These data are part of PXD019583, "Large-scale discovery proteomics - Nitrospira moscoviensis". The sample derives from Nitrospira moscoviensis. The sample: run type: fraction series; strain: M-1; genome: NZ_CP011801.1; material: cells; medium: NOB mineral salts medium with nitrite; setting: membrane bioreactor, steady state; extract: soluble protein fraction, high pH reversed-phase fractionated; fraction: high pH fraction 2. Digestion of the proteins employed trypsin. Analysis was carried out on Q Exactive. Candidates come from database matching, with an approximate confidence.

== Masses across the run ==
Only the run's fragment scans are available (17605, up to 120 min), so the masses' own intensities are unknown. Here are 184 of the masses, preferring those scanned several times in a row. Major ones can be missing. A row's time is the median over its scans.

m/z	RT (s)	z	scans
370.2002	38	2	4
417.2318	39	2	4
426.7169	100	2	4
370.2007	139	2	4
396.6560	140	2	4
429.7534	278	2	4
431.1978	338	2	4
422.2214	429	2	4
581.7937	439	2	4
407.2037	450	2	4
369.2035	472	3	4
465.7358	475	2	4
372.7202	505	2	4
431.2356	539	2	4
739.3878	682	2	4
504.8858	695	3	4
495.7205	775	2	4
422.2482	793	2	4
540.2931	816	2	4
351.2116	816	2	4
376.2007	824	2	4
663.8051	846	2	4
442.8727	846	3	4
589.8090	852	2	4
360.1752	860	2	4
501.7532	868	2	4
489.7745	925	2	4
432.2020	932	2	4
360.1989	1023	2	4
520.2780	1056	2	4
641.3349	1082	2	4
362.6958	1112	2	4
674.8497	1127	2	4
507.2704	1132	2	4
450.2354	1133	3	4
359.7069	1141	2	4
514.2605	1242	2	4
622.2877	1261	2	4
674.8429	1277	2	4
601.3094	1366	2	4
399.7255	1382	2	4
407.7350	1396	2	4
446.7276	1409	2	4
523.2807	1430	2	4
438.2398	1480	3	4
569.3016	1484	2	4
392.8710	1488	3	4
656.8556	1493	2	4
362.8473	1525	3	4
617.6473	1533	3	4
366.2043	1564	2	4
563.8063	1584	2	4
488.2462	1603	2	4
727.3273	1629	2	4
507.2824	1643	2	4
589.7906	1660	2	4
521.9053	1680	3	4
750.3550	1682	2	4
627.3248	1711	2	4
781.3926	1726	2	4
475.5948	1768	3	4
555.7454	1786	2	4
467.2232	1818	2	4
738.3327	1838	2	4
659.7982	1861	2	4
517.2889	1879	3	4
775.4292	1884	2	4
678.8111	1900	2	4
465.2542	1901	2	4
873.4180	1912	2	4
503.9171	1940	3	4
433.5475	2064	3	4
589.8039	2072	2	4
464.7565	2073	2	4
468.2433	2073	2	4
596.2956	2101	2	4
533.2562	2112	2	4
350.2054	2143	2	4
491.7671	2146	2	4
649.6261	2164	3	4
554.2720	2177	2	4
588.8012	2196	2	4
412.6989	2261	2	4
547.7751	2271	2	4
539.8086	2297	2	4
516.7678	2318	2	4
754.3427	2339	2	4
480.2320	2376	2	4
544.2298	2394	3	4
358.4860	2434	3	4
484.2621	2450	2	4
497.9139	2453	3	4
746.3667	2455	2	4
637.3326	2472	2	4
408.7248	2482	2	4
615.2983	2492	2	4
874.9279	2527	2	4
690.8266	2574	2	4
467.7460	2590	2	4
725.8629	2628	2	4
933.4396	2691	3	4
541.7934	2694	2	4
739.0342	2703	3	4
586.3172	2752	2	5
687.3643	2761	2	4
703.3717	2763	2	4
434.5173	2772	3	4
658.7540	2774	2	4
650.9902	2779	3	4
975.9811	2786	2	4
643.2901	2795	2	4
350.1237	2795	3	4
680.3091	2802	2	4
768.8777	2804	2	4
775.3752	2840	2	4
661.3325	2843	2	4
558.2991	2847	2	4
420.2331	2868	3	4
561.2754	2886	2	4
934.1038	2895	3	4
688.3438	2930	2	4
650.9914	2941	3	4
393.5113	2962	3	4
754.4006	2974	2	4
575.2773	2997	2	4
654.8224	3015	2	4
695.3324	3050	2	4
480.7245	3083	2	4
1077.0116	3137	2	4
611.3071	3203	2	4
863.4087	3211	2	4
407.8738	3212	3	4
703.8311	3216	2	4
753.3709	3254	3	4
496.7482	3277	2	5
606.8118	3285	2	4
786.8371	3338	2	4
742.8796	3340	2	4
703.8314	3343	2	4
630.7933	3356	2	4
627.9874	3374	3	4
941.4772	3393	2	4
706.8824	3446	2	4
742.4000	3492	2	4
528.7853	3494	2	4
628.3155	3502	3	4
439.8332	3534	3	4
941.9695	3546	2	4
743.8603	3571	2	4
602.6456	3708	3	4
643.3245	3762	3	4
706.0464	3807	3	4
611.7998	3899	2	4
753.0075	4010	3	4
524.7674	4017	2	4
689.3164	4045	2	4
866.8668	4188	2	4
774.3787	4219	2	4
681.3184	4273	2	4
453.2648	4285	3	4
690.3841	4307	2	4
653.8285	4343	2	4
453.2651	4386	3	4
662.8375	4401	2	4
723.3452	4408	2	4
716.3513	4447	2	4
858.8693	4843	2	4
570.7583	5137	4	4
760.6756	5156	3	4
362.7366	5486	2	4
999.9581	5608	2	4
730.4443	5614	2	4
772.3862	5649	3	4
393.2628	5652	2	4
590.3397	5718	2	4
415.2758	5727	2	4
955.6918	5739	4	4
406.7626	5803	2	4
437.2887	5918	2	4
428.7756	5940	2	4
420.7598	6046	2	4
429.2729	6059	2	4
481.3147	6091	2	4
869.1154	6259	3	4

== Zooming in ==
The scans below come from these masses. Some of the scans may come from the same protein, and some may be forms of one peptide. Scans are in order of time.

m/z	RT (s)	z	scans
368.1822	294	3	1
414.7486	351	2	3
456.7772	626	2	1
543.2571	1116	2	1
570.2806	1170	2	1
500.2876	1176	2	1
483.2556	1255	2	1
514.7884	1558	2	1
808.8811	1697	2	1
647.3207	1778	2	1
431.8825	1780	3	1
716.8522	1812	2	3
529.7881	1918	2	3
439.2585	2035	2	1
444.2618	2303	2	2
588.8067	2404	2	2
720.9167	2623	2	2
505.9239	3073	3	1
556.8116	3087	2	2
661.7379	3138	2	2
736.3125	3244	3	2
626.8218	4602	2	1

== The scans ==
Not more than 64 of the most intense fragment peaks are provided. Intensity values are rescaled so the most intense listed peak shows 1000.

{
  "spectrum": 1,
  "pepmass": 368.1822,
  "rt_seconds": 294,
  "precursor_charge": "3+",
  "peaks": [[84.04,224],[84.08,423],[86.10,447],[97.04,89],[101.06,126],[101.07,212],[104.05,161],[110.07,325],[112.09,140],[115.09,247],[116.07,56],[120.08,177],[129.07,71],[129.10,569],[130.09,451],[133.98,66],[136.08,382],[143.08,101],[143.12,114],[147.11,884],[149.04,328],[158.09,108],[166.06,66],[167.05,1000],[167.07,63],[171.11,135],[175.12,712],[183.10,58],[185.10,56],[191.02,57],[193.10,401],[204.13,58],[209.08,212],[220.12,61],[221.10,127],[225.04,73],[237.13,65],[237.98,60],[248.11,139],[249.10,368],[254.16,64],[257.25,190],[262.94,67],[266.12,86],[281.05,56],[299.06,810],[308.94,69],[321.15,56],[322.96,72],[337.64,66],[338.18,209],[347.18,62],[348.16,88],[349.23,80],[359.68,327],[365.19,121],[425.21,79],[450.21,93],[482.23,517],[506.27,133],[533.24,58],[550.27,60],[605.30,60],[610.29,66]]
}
Interpreted peaks: y1+ +R at 175.12, y2+ +Y at 338.18, y3+ +S at 425.21, y4+ +G at 482.23, y6+ +GA at 610.29, b2+ +QH at 266.12, b3+ +V at 365.19, b3++ at 183.10, b5+ +QG at 550.27, y1-NH3+ at 158.09, y2-NH3+ at 321.15, b2-H2O+ at 248.11, b2-NH3+ at 249.10, b3-H2O+ at 347.18, b3-NH3+ at 348.16, b5-NH3+ at 533.24, a1+ at 101.07, Q-NH3 immonium at 84.04, H immonium at 110.07, R-NH3 immonium at 112.09, Y immonium at 136.08
Sequence: QHVQGAGSYR - very strong, 99%
Source protein: Squalene--hopene cyclase (shc, A0A0K2G895)

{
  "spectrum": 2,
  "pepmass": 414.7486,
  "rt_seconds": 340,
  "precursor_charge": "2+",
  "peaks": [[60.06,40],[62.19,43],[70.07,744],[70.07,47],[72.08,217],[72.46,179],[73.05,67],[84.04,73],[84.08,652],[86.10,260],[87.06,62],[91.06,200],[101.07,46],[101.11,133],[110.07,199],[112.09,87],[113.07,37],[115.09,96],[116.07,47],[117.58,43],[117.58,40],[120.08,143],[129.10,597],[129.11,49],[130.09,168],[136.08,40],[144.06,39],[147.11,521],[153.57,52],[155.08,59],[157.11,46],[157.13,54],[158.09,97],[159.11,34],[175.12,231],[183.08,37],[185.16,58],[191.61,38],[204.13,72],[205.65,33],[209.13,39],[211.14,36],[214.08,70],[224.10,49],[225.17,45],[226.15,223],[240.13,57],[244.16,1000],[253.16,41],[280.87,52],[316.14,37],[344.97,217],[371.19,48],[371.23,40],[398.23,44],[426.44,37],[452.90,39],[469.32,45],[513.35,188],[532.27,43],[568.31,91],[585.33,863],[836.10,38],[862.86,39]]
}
Interpreted peaks: y1+ +K at 147.11, y2+ +P at 244.16, b3+ +RLT at 371.23, b5+ +VD at 585.33, y1-H2O+ at 129.10, y1-NH3+ at 130.09, y2-H2O+ at 226.15, b2-NH3+ at 253.16, b5-NH3+ at 568.31, P immonium at 70.07, V immonium at 72.08, K-NH3 immonium at 84.08, L/I immonium at 86.10, K immonium at 101.11, R-NH3 immonium at 112.09
Sequence: RLTVDPK - moderate, 75%
Source protein: Co-chaperone protein HscB (Hsc20) (hscB, A0A0K2GIA3), if the peptide is right

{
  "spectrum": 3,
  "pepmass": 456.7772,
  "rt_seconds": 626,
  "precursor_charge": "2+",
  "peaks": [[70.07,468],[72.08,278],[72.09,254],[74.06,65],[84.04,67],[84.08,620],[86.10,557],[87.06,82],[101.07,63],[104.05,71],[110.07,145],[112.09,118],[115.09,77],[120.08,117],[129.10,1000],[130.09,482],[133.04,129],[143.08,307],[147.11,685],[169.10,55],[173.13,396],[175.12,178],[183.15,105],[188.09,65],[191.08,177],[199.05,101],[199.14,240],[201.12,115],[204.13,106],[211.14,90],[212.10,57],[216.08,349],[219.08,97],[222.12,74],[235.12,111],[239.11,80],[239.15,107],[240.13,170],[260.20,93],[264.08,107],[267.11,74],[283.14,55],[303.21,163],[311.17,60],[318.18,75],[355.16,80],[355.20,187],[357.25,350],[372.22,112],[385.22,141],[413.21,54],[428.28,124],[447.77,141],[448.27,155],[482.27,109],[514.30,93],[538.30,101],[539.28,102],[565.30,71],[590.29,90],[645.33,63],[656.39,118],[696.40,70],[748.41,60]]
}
Interpreted peaks: y1+ +K at 147.11, y2+ +L at 260.20, y3+ +P at 357.25, y4+ +A at 428.28, y6+ +DL at 656.39, y1-H2O+ at 129.10, y1-NH3+ at 130.09, b2-H2O+ at 239.15, b2-NH3+ at 240.13, b3-NH3+ at 355.16, b5-H2O+ at 538.30, b5-NH3+ at 539.28, b6-H2O++ at 318.18, a1+ at 101.07, p-H2O++ at 447.77, p-NH3++ at 448.27, P immonium at 70.07, Q-NH3 immonium at 84.04, K-NH3 immonium at 84.08, L/I immonium at 86.10
Sequence: QKDLAPLK - very strong, 99%
Source protein: Corrinoid adenosyltransferase (yvqK, A0A0K2GBC6)

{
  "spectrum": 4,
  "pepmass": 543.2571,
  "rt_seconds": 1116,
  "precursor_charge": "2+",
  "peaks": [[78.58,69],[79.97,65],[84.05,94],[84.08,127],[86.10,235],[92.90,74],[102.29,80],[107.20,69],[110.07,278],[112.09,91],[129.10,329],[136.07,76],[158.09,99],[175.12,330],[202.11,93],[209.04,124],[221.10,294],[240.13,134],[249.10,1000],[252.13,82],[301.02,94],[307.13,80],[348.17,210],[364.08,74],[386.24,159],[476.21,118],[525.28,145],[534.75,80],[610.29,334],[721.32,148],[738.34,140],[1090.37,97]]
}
Relative to scan 1, the neutral mass is about 17.03 Da lighter. The peaks in common include scan 1's y1+ and y6+. Moved by the same mass: scan 1's b2+ to 249.10, b3+ to 348.17.
Interpreted peaks: y1+ +R at 175.12, y6+ at 610.29, y7+ +Q at 738.34, b2+ +[Gln->pyro-Glu]-QH at 249.10, b3+ +V at 348.17, b4+ +Q at 476.21, y1-NH3+ at 158.09, y7-NH3+ at 721.32, a1+ at 84.05, a2+ at 221.10, p-NH3++ at 534.75, H immonium at 110.07, R-NH3 immonium at 112.09, Y immonium at 136.07
Sequence: [Gln->pyro-Glu]-QHVQGAGSYR - strong, 90%
Source protein: Squalene--hopene cyclase (shc, A0A0K2G895)

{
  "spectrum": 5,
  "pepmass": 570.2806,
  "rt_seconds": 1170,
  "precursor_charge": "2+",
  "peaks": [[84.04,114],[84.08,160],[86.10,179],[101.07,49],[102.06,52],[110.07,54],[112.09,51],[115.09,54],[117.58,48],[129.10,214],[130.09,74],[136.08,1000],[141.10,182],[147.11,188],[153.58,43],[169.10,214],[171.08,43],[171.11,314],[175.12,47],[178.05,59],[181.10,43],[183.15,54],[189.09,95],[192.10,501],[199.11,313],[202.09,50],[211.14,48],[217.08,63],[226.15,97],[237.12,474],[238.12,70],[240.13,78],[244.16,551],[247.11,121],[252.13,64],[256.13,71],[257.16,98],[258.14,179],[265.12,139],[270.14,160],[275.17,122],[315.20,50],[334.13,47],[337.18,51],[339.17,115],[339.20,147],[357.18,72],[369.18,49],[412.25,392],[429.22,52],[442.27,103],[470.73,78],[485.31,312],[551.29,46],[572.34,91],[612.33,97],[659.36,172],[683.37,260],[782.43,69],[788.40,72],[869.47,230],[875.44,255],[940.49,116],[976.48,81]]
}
Interpreted peaks: y1+ +K at 147.11, y2+ +Q at 275.17, y4+ +PI at 485.31, y5+ +S at 572.34, y6+ +S at 659.36, y8+ +SE at 875.44, b2+ +YT at 265.12, y1-H2O+ at 129.10, y1-NH3+ at 130.09, y2-H2O+ at 257.16, y2-NH3+ at 258.14, y8-H2O++ at 429.22, b2-H2O+ at 247.11, b3-H2O+ at 334.13, a2+ at 237.12, internal PIQ at 339.20, E-H2O immonium at 84.04, K-NH3 immonium at 84.08, L/I immonium at 86.10, Q immonium at 101.07, E immonium at 102.06, Y immonium at 136.08
Sequence: YTSESSPIQK - very strong, 99%
Source protein: Protein argonaute (NITMOv2_3729, A0A0K2GGQ5)
Probable second peptide in the scan: TPASVAAEPAPK, charge 2, m/z 569.81; its peaks: b2+ at 199.11, y2+ at 244.16, b3+ at 270.14, y3+ at 315.20, b4+ at 357.18, y4+ at 412.25, y6+ at 612.33, y7+ at 683.37, y8+ at 782.43, y9+ at 869.47

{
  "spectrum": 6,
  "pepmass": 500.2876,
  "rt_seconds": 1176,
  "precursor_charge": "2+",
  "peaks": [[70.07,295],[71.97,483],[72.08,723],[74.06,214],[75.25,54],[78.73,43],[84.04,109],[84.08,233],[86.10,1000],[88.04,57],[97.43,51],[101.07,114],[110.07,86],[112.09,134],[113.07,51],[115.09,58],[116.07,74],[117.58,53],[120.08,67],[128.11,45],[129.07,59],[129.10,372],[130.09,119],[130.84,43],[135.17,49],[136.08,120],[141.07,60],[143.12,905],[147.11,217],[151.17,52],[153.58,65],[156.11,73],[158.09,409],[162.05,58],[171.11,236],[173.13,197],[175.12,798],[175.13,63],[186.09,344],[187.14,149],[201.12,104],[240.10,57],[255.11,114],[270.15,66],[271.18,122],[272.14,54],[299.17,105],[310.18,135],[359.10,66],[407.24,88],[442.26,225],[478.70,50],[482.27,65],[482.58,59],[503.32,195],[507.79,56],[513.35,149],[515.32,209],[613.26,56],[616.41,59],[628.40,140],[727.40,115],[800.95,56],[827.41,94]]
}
Interpreted peaks: nothing assigned
Sequence: no confident match

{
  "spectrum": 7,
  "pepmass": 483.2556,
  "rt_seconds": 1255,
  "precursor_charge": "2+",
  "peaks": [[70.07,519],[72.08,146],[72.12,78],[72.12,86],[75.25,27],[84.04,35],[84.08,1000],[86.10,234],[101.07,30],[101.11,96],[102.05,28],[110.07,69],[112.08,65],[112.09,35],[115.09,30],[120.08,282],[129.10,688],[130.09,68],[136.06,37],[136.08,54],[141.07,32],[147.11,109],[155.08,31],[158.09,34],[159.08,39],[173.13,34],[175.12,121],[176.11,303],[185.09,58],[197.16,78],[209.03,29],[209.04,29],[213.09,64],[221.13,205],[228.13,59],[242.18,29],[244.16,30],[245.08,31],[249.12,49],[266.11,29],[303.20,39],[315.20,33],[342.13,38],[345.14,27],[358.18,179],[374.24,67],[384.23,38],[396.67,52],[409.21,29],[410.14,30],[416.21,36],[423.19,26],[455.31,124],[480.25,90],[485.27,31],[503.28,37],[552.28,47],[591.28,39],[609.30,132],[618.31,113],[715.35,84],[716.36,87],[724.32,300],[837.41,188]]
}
Interpreted peaks: y1+ +R at 175.12, y4+ +ASF at 480.25, y5+ +E at 609.30, y6+ +D at 724.32, y7+ +L at 837.41, b2+ +KL at 242.18, y1-NH3+ at 158.09, y5-H2O+ at 591.28, a1+ at 101.11, E-H2O immonium at 84.04, K-NH3 immonium at 84.08, L/I immonium at 86.10, E immonium at 102.05, R-NH3 immonium at 112.09, F immonium at 120.08
Sequence: KLDEASFR - very strong, 99%
Source protein: Methionine synthase (metH, A0A0K2GCU2)

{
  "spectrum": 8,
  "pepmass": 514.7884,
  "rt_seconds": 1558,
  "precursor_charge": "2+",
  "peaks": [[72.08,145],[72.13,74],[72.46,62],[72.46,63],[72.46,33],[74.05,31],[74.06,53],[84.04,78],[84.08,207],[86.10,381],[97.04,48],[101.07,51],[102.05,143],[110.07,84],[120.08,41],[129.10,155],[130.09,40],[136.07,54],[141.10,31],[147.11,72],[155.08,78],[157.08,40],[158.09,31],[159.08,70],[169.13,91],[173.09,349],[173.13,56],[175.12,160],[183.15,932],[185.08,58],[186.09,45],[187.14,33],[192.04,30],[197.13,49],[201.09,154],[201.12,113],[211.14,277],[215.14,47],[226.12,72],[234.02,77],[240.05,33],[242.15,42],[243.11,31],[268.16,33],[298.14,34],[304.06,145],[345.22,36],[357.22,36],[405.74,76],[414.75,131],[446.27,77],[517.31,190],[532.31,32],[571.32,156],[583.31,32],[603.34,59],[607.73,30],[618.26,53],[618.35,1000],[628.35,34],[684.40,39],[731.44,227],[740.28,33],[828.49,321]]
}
Interpreted peaks: y1+ +R at 175.12, y3+ +VA at 345.22, y4+ +T at 446.27, y5+ +A at 517.31, y6+ +T at 618.35, y7+ +I at 731.44, y8+ +P at 828.49, y8++ at 414.75, b2+ +AE at 201.09, b3+ +P at 298.14, y1-NH3+ at 158.09, y7-H2O++ at 357.22, y8-H2O++ at 405.74, a2+ at 173.09, internal TV-CO at 173.13, internal PI-CO at 183.15, internal IT-CO at 187.14, internal IT-H2O at 197.13, internal TV at 201.12, internal PI at 211.14, internal IT at 215.14, V immonium at 72.08, T immonium at 74.06, E-H2O immonium at 84.04, L/I immonium at 86.10, E immonium at 102.05
Sequence: AEPITATVAR - very strong, 99%
Source protein: Vitamin B12 import system, permease protein BtuC (btuC, A0A0K2GBC7)

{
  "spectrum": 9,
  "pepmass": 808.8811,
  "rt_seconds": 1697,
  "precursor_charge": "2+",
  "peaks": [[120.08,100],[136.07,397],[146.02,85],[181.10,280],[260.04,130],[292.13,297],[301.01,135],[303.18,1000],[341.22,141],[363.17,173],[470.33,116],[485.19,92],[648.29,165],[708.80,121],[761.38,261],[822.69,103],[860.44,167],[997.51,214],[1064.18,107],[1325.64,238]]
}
Interpreted peaks: y2+ +QR at 303.18, y5+ +ETD at 648.29, y6+ +I at 761.38, y7+ +V at 860.44, y8+ +H at 997.51, y12+ at 1325.64, b2+ +YQ at 292.13, b3+ +A at 363.17, Y immonium at 136.07
Sequence: YQAAADHVIETDQR - very strong, 99%
Source protein: Shikimate kinase (aroK, A0A0K2G759)

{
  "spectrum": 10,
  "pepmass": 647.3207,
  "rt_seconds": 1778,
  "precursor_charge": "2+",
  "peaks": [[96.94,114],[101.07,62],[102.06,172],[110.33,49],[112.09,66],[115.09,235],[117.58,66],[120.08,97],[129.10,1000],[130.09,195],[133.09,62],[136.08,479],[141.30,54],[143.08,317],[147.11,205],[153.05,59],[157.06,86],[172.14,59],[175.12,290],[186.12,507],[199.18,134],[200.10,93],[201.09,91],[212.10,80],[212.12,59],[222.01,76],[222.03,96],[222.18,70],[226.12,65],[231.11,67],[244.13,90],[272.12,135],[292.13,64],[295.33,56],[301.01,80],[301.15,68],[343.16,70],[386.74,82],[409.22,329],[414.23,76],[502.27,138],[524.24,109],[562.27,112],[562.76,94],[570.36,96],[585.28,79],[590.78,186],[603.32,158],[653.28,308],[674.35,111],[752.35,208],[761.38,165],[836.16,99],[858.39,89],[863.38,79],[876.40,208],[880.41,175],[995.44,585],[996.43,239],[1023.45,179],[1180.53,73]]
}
Interpreted peaks: y1+ +R at 175.12, y3+ +YA at 409.22, y4+ +D at 524.24, y5+ +E at 653.28, y6+ +V at 752.35, y7+ +Q at 880.41, y8+ +D at 995.44, y9++ +K at 562.27, y10++ +G at 590.78, b4+ at 414.23, y7-NH3+ at 863.38, internal GKD at 301.15, internal DQV at 343.16, Q immonium at 101.07, E immonium at 102.06, R-NH3 immonium at 112.09, Y immonium at 136.08
Sequence: IGKDQVEDYAR - very strong, 99%
Source protein: Methionine synthase (metH, A0A0K2GCU2)

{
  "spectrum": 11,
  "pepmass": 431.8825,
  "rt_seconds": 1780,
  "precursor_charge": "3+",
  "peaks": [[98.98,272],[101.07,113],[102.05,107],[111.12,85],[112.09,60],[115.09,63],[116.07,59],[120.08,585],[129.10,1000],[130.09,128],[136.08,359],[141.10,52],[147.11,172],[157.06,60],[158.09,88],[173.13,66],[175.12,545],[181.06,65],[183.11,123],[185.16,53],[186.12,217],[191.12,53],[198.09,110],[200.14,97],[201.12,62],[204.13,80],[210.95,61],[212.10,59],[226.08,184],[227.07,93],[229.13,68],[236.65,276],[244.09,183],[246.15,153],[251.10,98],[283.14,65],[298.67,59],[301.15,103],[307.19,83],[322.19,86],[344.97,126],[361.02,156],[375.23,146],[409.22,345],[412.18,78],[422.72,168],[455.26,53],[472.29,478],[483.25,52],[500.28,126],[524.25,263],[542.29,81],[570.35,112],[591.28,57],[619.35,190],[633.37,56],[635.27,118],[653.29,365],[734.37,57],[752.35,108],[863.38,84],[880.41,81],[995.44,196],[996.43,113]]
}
Same neutral mass as scan 10, in a different charge state and at about the same time. Shared peaks include scan 10's y1+, y3+, y4+, y5+, y6+, y7+ and y8+.
Interpreted peaks: y1+ +R at 175.12, y2+ +A at 246.15, y3+ +Y at 409.22, y4+ +D at 524.25, y5+ +E at 653.29, y6+ +V at 752.35, y7+ +Q at 880.41, y8+ +D at 995.44, b5+ at 542.29, y1-NH3+ at 158.09, y2-NH3+ at 229.13, y5-H2O+ at 635.27, y7-NH3+ at 863.38, b3-H2O++ at 141.10, internal GKD at 301.15, Q immonium at 101.07, E immonium at 102.05, R-NH3 immonium at 112.09, Y immonium at 136.08
Sequence: IGKDQVEDYAR - very strong, 99%
Source protein: Methionine synthase (metH, A0A0K2GCU2)

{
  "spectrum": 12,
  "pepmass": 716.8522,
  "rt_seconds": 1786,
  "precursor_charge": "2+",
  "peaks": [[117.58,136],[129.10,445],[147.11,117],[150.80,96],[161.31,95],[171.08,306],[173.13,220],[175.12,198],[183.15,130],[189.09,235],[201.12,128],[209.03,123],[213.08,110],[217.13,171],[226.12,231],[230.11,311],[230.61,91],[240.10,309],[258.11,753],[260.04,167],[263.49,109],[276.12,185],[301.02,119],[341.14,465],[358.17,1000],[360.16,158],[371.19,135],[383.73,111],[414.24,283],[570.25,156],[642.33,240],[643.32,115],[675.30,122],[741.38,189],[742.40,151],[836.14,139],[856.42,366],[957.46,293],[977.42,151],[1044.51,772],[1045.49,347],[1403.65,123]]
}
Interpreted peaks: y1+ +R at 175.12, y4+ +PAA at 414.24, y6+ +NN at 642.33, y8+ +DV at 856.42, y9+ +T at 957.46, y10+ +S at 1044.51, b2+ +TS at 189.09, b3+ +S at 276.12, b2-H2O+ at 171.08, b3-H2O+ at 258.11, b4-H2O+ at 371.19
Sequence: TSSISTDVNNPAAR - very strong, 99%
Source protein: Methionine synthase (metH, A0A0K2GCU2)

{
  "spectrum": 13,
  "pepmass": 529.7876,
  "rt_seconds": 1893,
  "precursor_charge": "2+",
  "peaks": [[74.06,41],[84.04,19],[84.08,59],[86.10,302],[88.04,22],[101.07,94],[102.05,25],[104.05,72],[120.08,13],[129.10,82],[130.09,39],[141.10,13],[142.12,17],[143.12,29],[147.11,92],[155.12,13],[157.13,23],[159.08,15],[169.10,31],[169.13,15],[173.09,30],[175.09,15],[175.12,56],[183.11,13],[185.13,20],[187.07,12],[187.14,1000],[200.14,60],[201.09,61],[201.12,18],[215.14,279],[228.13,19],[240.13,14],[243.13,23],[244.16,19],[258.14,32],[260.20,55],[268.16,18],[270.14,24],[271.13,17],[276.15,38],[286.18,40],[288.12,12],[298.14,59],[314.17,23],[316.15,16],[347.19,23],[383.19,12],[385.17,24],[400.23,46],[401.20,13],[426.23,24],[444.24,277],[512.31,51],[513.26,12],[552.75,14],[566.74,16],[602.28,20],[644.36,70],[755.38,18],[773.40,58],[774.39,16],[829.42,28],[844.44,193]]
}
Interpreted peaks: y1+ +K at 147.11, y2+ +E at 276.15, y3+ +A at 347.19, y4+ +P at 444.24, y6+ +LS at 644.36, y7+ +E at 773.40, y8+ +A at 844.44, b2+ +TL at 215.14, b3+ +A at 286.18, y1-H2O+ at 129.10, y1-NH3+ at 130.09, y2-H2O+ at 258.14, y4-H2O+ at 426.23, y5-H2O+ at 513.26, y6-NH3++ at 314.17, b3-H2O+ at 268.16, a1+ at 74.06, a2+ at 187.14, internal PA-CO at 141.10, internal LA-CO at 157.13, internal PA at 169.10, internal AE-CO at 173.09, internal LS-H2O at 183.11, internal LA at 185.13, internal AE at 201.09, internal LS at 201.12, internal EL at 243.13, internal PAE at 298.14, internal SPAE at 385.17, E-H2O immonium at 84.04, K-NH3 immonium at 84.08, L/I immonium at 86.10, E immonium at 102.05
Sequence: TLAELSPAEK - very strong, 99%
Source protein: dITP/XTP pyrophosphatase (NITMOv2_2362, A0A0K2GDU1)

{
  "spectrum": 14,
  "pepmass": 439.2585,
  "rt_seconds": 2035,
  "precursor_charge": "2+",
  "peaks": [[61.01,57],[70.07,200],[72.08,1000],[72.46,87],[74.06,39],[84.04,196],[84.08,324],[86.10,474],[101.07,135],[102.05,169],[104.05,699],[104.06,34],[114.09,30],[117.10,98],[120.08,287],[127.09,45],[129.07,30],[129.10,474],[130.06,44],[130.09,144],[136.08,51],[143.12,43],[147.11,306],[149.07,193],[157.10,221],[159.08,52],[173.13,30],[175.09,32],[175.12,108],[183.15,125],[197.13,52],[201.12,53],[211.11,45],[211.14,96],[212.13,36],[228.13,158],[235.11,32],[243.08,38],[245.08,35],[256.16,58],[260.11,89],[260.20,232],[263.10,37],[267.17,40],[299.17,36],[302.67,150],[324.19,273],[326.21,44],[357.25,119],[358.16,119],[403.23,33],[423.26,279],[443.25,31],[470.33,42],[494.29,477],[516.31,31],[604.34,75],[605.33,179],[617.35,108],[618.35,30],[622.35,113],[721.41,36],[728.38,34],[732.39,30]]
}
Interpreted peaks: y1+ +K at 147.11, y2+ +L at 260.20, y3+ +Y at 423.26, y6+ +AVQ at 721.41, b2+ +K[Formyl]A at 228.13, y1-NH3+ at 130.09, b2-NH3+ at 211.11, a1+ at 129.10, internal AVQ at 299.17, V immonium at 72.08, Q-NH3 immonium at 84.04, K-NH3 immonium at 84.08, L/I immonium at 86.10, Q immonium at 101.07, Y immonium at 136.08
Sequence: K[Formyl]AVQYLK - moderate, 80% or [Formyl]-KAVQYLK - very weak, 10%
These differ only in where the modification sits.
Source protein: Squalene--hopene cyclase (shc, A0A0K2G895)

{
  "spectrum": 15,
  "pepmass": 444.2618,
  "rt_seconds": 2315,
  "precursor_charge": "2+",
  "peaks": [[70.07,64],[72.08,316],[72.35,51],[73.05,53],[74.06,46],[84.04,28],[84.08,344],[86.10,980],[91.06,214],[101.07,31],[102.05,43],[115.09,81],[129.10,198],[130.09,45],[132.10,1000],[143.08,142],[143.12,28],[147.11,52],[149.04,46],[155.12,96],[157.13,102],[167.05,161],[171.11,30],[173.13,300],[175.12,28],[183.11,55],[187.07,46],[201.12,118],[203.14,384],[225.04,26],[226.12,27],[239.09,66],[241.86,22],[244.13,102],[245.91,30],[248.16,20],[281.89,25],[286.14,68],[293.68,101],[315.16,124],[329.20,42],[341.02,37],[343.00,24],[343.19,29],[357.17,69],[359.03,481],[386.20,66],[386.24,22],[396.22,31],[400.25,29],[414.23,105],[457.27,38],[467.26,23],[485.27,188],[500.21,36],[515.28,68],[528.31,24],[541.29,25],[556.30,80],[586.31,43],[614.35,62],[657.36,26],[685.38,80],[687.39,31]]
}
Interpreted peaks: y1+ +L at 132.10, y2+ +A at 203.14, b2+ +TV at 201.12, b5+ +KDA at 515.28, b6+ +V at 614.35, b7+ +A at 685.38, b7++ at 343.19, y6-H2O+ at 541.29, b2-H2O+ at 183.11, a1+ at 74.06, a2+ at 173.13, internal AA-CO at 115.09, internal AA at 143.08, internal AV-CO at 143.12, internal AV at 171.11, internal DA at 187.07, internal KD at 244.13, internal DAV at 286.14, internal KDA at 315.16, internal DAVA at 357.17, internal VKDA at 414.23, V immonium at 72.08, K-NH3 immonium at 84.08, L/I immonium at 86.10
Sequence: TVKDAVAAL - strong, 95%
Source protein: Uncharacterized protein (NITMOv2_1318, A0A0K2G9U9)

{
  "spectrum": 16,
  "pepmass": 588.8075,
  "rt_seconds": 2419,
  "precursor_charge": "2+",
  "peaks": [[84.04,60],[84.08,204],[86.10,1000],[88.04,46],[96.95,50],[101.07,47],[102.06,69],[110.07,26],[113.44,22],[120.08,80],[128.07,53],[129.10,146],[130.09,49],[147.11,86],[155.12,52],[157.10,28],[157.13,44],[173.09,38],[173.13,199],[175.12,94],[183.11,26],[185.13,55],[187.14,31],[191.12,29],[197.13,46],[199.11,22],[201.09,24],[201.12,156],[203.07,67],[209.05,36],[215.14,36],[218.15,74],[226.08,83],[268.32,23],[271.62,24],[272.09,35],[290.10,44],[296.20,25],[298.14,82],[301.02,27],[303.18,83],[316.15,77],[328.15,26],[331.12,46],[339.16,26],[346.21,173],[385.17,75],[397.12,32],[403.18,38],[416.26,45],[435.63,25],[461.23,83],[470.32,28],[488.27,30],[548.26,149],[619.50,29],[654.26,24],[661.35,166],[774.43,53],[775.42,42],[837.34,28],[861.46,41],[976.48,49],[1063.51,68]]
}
Interpreted peaks: y1+ +K at 147.11, y2+ +A at 218.15, y4+ +GA at 346.21, y5+ +N[Deamidated] at 461.23, y6+ +S at 548.26, y7+ +L at 661.35, y8+ +L at 774.43, y9+ +S at 861.46, y10+ +D at 976.48, y11+ +S at 1063.51, b2+ +LS at 201.12, b3+ +D at 316.15, b4+ +S at 403.18, y1-H2O+ at 129.10, y1-NH3+ at 130.09, b2-H2O+ at 183.11, b3-H2O+ at 298.14, b4-H2O+ at 385.17, a2+ at 173.13, internal SD at 203.07, internal SDS-H2O at 272.09, internal SDS at 290.10, internal SN[Deamidated]GA at 331.12, K-NH3 immonium at 84.08, L/I immonium at 86.10, D immonium at 88.04
Sequence: LSDSLLSN[Deamidated]GAAK - very strong, 99%
Source protein: Squalene--hopene cyclase (shc, A0A0K2G895)

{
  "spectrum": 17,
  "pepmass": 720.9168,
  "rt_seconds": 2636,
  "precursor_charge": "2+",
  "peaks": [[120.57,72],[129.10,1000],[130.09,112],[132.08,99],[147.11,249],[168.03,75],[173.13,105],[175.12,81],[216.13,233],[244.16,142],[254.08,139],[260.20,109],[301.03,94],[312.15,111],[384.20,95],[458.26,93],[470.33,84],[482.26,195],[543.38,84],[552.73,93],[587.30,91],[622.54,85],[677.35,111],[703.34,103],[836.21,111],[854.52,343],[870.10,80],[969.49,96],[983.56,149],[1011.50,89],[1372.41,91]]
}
Interpreted peaks: y1+ +K at 147.11, y2+ +I at 260.20, y5+ +AVL at 543.38, y8+ +PVD at 854.52, b4+ at 458.26, b5+ +E at 587.30, b9+ at 969.49, y1-H2O+ at 129.10, y1-NH3+ at 130.09, a2+ at 173.13, internal PVD at 312.15, internal PVDAV at 482.26
Sequence: LSKEEPVDAVLIK - very strong, 99%
Source protein: Corrinoid adenosyltransferase (yvqK, A0A0K2GBC6)

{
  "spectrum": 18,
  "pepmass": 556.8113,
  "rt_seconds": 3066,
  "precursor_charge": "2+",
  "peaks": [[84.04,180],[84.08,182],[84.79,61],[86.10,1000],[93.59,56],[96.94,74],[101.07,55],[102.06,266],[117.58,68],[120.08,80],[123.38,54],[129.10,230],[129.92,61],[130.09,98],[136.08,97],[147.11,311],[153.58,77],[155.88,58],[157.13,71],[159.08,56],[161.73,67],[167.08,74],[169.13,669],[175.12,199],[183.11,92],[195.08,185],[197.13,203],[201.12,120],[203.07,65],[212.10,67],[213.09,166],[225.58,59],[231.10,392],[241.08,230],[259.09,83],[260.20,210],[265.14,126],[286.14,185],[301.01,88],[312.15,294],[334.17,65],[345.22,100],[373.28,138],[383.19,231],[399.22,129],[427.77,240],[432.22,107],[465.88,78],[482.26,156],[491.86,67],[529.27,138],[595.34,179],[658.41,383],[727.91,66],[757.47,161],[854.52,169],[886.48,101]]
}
Compared with scan 17, the neutral mass is about 328.21 Da lighter. The peaks in common include scan 17's y1+, y2+ and y8+. Moved by the same mass: scan 17's b5+ to 259.09 (b2+ here).
Interpreted peaks: y1+ +K at 147.11, y2+ +I at 260.20, y3+ +L at 373.28, y6+ +DAV at 658.41, y7+ +V at 757.47, y8+ +P at 854.52, y8++ at 427.77, b2+ +EE at 259.09, y1-H2O+ at 129.10, y1-NH3+ at 130.09, b2-H2O+ at 241.08, a1+ at 102.06, a2+ at 231.10, internal VDA at 286.14, internal PVD at 312.15, internal PVDA at 383.19, internal DAVL at 399.22, internal PVDAV at 482.26, E-H2O immonium at 84.04, K-NH3 immonium at 84.08, L/I immonium at 86.10
Sequence: EEPVDAVLIK - very strong, 99%
Source protein: Corrinoid adenosyltransferase (yvqK, A0A0K2GBC6)

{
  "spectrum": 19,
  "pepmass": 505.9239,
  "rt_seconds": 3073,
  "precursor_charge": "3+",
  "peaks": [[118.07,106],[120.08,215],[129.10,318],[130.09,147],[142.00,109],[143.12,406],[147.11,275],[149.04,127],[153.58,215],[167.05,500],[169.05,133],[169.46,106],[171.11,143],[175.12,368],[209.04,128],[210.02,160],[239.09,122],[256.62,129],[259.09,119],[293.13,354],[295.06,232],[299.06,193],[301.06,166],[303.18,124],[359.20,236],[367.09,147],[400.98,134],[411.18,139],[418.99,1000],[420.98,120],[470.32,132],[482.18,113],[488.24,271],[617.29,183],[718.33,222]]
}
Interpreted peaks: y1+ +R at 175.12, y3+ +SP at 359.20, y4+ +E at 488.24, y5+ +E at 617.29, y6+ +T at 718.33, b2+ +GL at 171.11, a2+ at 143.12
Sequence: GLQIESVATEESPR - strong, 90%
Source protein: Protein argonaute (NITMOv2_3729, A0A0K2GGQ5)

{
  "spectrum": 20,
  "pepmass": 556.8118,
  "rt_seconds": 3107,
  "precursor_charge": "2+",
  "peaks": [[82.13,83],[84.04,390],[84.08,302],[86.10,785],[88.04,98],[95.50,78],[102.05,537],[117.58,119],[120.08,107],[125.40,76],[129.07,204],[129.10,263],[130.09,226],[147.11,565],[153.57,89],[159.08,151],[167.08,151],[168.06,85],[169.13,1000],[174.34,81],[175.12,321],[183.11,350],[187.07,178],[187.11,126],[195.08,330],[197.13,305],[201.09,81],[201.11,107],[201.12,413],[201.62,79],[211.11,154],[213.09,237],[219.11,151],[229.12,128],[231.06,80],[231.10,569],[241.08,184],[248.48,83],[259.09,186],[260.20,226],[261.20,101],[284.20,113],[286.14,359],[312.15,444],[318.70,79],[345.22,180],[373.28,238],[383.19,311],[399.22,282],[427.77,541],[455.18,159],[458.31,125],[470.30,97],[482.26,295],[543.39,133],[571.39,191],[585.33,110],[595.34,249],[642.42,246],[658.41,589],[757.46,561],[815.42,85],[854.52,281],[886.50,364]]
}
Same precursor as scan 18. Shared peaks include scan 18's b2+, y1+, y2+, y3+, y6+, y8+ and y8++.
Interpreted peaks: y1+ +K at 147.11, y2+ +I at 260.20, y3+ +L at 373.28, y5+ +AV at 543.39, y6+ +D at 658.41, y8+ +PV at 854.52, y8++ at 427.77, b2+ +EE at 259.09, y1-H2O+ at 129.10, y1-NH3+ at 130.09, b2-H2O+ at 241.08, a1+ at 102.05, a2+ at 231.10, internal AVL at 284.20, internal VDA at 286.14, internal PVD at 312.15, internal PVDA at 383.19, internal DAVL at 399.22, internal PVDAV at 482.26, internal PVDAVL at 595.34, E-H2O immonium at 84.04, K-NH3 immonium at 84.08, L/I immonium at 86.10, D immonium at 88.04
Sequence: EEPVDAVLIK - very strong, 99%
Source protein: Corrinoid adenosyltransferase (yvqK, A0A0K2GBC6)
Probable second peptide in the scan: EVEDALIAVR, charge 2, m/z 557.81; its peaks: y1+ at 175.12, b2+ at 229.12, y3+ at 345.22, y4+ at 458.31, y5+ at 571.39, y8+ at 886.50

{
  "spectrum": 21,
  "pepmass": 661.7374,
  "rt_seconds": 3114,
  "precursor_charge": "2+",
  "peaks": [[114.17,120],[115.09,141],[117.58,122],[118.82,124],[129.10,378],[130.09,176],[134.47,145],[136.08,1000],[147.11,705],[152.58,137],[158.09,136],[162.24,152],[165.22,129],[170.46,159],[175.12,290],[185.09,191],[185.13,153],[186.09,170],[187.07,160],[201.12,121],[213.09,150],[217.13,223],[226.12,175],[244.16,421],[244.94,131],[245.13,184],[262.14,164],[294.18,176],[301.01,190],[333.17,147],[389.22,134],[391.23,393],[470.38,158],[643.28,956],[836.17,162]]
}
Interpreted peaks: nothing assigned
Sequence: no confident match

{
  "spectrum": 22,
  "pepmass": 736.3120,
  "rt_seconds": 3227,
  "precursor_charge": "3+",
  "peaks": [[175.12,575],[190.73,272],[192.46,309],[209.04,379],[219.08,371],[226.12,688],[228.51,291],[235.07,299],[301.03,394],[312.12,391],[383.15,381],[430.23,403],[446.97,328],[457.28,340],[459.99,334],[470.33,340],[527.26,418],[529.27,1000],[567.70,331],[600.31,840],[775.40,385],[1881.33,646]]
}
Interpreted peaks: nothing assigned
Sequence: no peptide assigned

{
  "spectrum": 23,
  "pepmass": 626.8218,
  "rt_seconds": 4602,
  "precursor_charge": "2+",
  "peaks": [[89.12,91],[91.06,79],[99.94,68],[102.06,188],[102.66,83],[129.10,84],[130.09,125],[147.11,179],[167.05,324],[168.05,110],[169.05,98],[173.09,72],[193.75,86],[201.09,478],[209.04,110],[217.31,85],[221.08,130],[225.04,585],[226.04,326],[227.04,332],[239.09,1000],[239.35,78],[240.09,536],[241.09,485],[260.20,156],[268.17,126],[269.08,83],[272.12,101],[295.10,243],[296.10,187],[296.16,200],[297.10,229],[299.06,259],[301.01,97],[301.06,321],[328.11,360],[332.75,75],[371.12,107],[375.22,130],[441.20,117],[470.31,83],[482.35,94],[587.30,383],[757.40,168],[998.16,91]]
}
Interpreted peaks: y1+ +K at 147.11, y2+ +L at 260.20, y3+ +D at 375.22, y5+ +PD at 587.30, y7+ +GL at 757.40, b3+ +[Gln->pyro-Glu]-QLA at 296.16, y1-H2O+ at 129.10, y1-NH3+ at 130.09, a3+ at 268.17, E immonium at 102.06
Sequence: [Gln->pyro-Glu]-QLAEAGLPDDLK - very strong, 99%
Source protein: Transglycosylase SLT domain-containing protein (NITMOv2_0412, A0A0K2G7B5)

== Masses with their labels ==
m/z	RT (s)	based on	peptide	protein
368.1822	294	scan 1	QHVQGAGSYR	shc
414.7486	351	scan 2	RLTVDPK (uncertain)	hscB, if the peptide is right
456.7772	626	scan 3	QKDLAPLK	yvqK
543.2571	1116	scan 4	[Gln->pyro-Glu]-QHVQGAGSYR	shc
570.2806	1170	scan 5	YTSESSPIQK	Protein argonaute (A0A0K2GGQ5)
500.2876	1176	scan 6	unlabelled	-
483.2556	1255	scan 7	KLDEASFR	metH
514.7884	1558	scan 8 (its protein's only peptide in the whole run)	AEPITATVAR	btuC (rests on one peptide)
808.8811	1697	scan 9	YQAAADHVIETDQR	aroK
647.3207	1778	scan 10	IGKDQVEDYAR	metH
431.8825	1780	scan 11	IGKDQVEDYAR	metH
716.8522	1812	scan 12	TSSISTDVNNPAAR	metH
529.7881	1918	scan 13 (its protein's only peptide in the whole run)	TLAELSPAEK	dITP/XTP pyrophosphatase (A0A0K2GDU1) (rests on one peptide)
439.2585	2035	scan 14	K[Formyl]AVQYLK (site uncertain)	shc
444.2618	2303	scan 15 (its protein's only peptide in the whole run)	TVKDAVAAL	Uncharacterized protein (A0A0K2G9U9) (rests on one peptide)
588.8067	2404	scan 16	LSDSLLSN[Deamidated]GAAK	shc
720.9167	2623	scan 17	LSKEEPVDAVLIK	yvqK
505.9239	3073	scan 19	GLQIESVATEESPR	Protein argonaute (A0A0K2GGQ5)
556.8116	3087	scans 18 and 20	EEPVDAVLIK	yvqK
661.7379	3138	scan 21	unlabelled	-
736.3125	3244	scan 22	unlabelled	-
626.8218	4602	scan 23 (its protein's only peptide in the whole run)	[Gln->pyro-Glu]-QLAEAGLPDDLK	Transglycosylase SLT domain-containing protein (A0A0K2G7B5) (rests on one peptide)

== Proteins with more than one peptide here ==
- Scans 1, 4, 14 and 16: 3 peptides of Squalene--hopene cyclase (shc, A0A0K2G895). These scans cover residues 11-22, 119-125 and 713-722 of its 725 residues.
- Scans 3, 17, 18 and 20: 3 peptides of Corrinoid adenosyltransferase (yvqK, A0A0K2GBC6). These scans cover residues 112-119 and 150-162 of its 198 residues.
- Scans 5 and 19: 2 peptides of Protein argonaute (NITMOv2_3729, A0A0K2GGQ5). These scans cover residues 413-426 and 465-474 of its 480 residues.
- Scans 7, 10, 11 and 12: 3 peptides of Methionine synthase (metH, A0A0K2GCU2). These scans cover residues 32-39, 140-153 and 1199-1209 of its 1232 residues.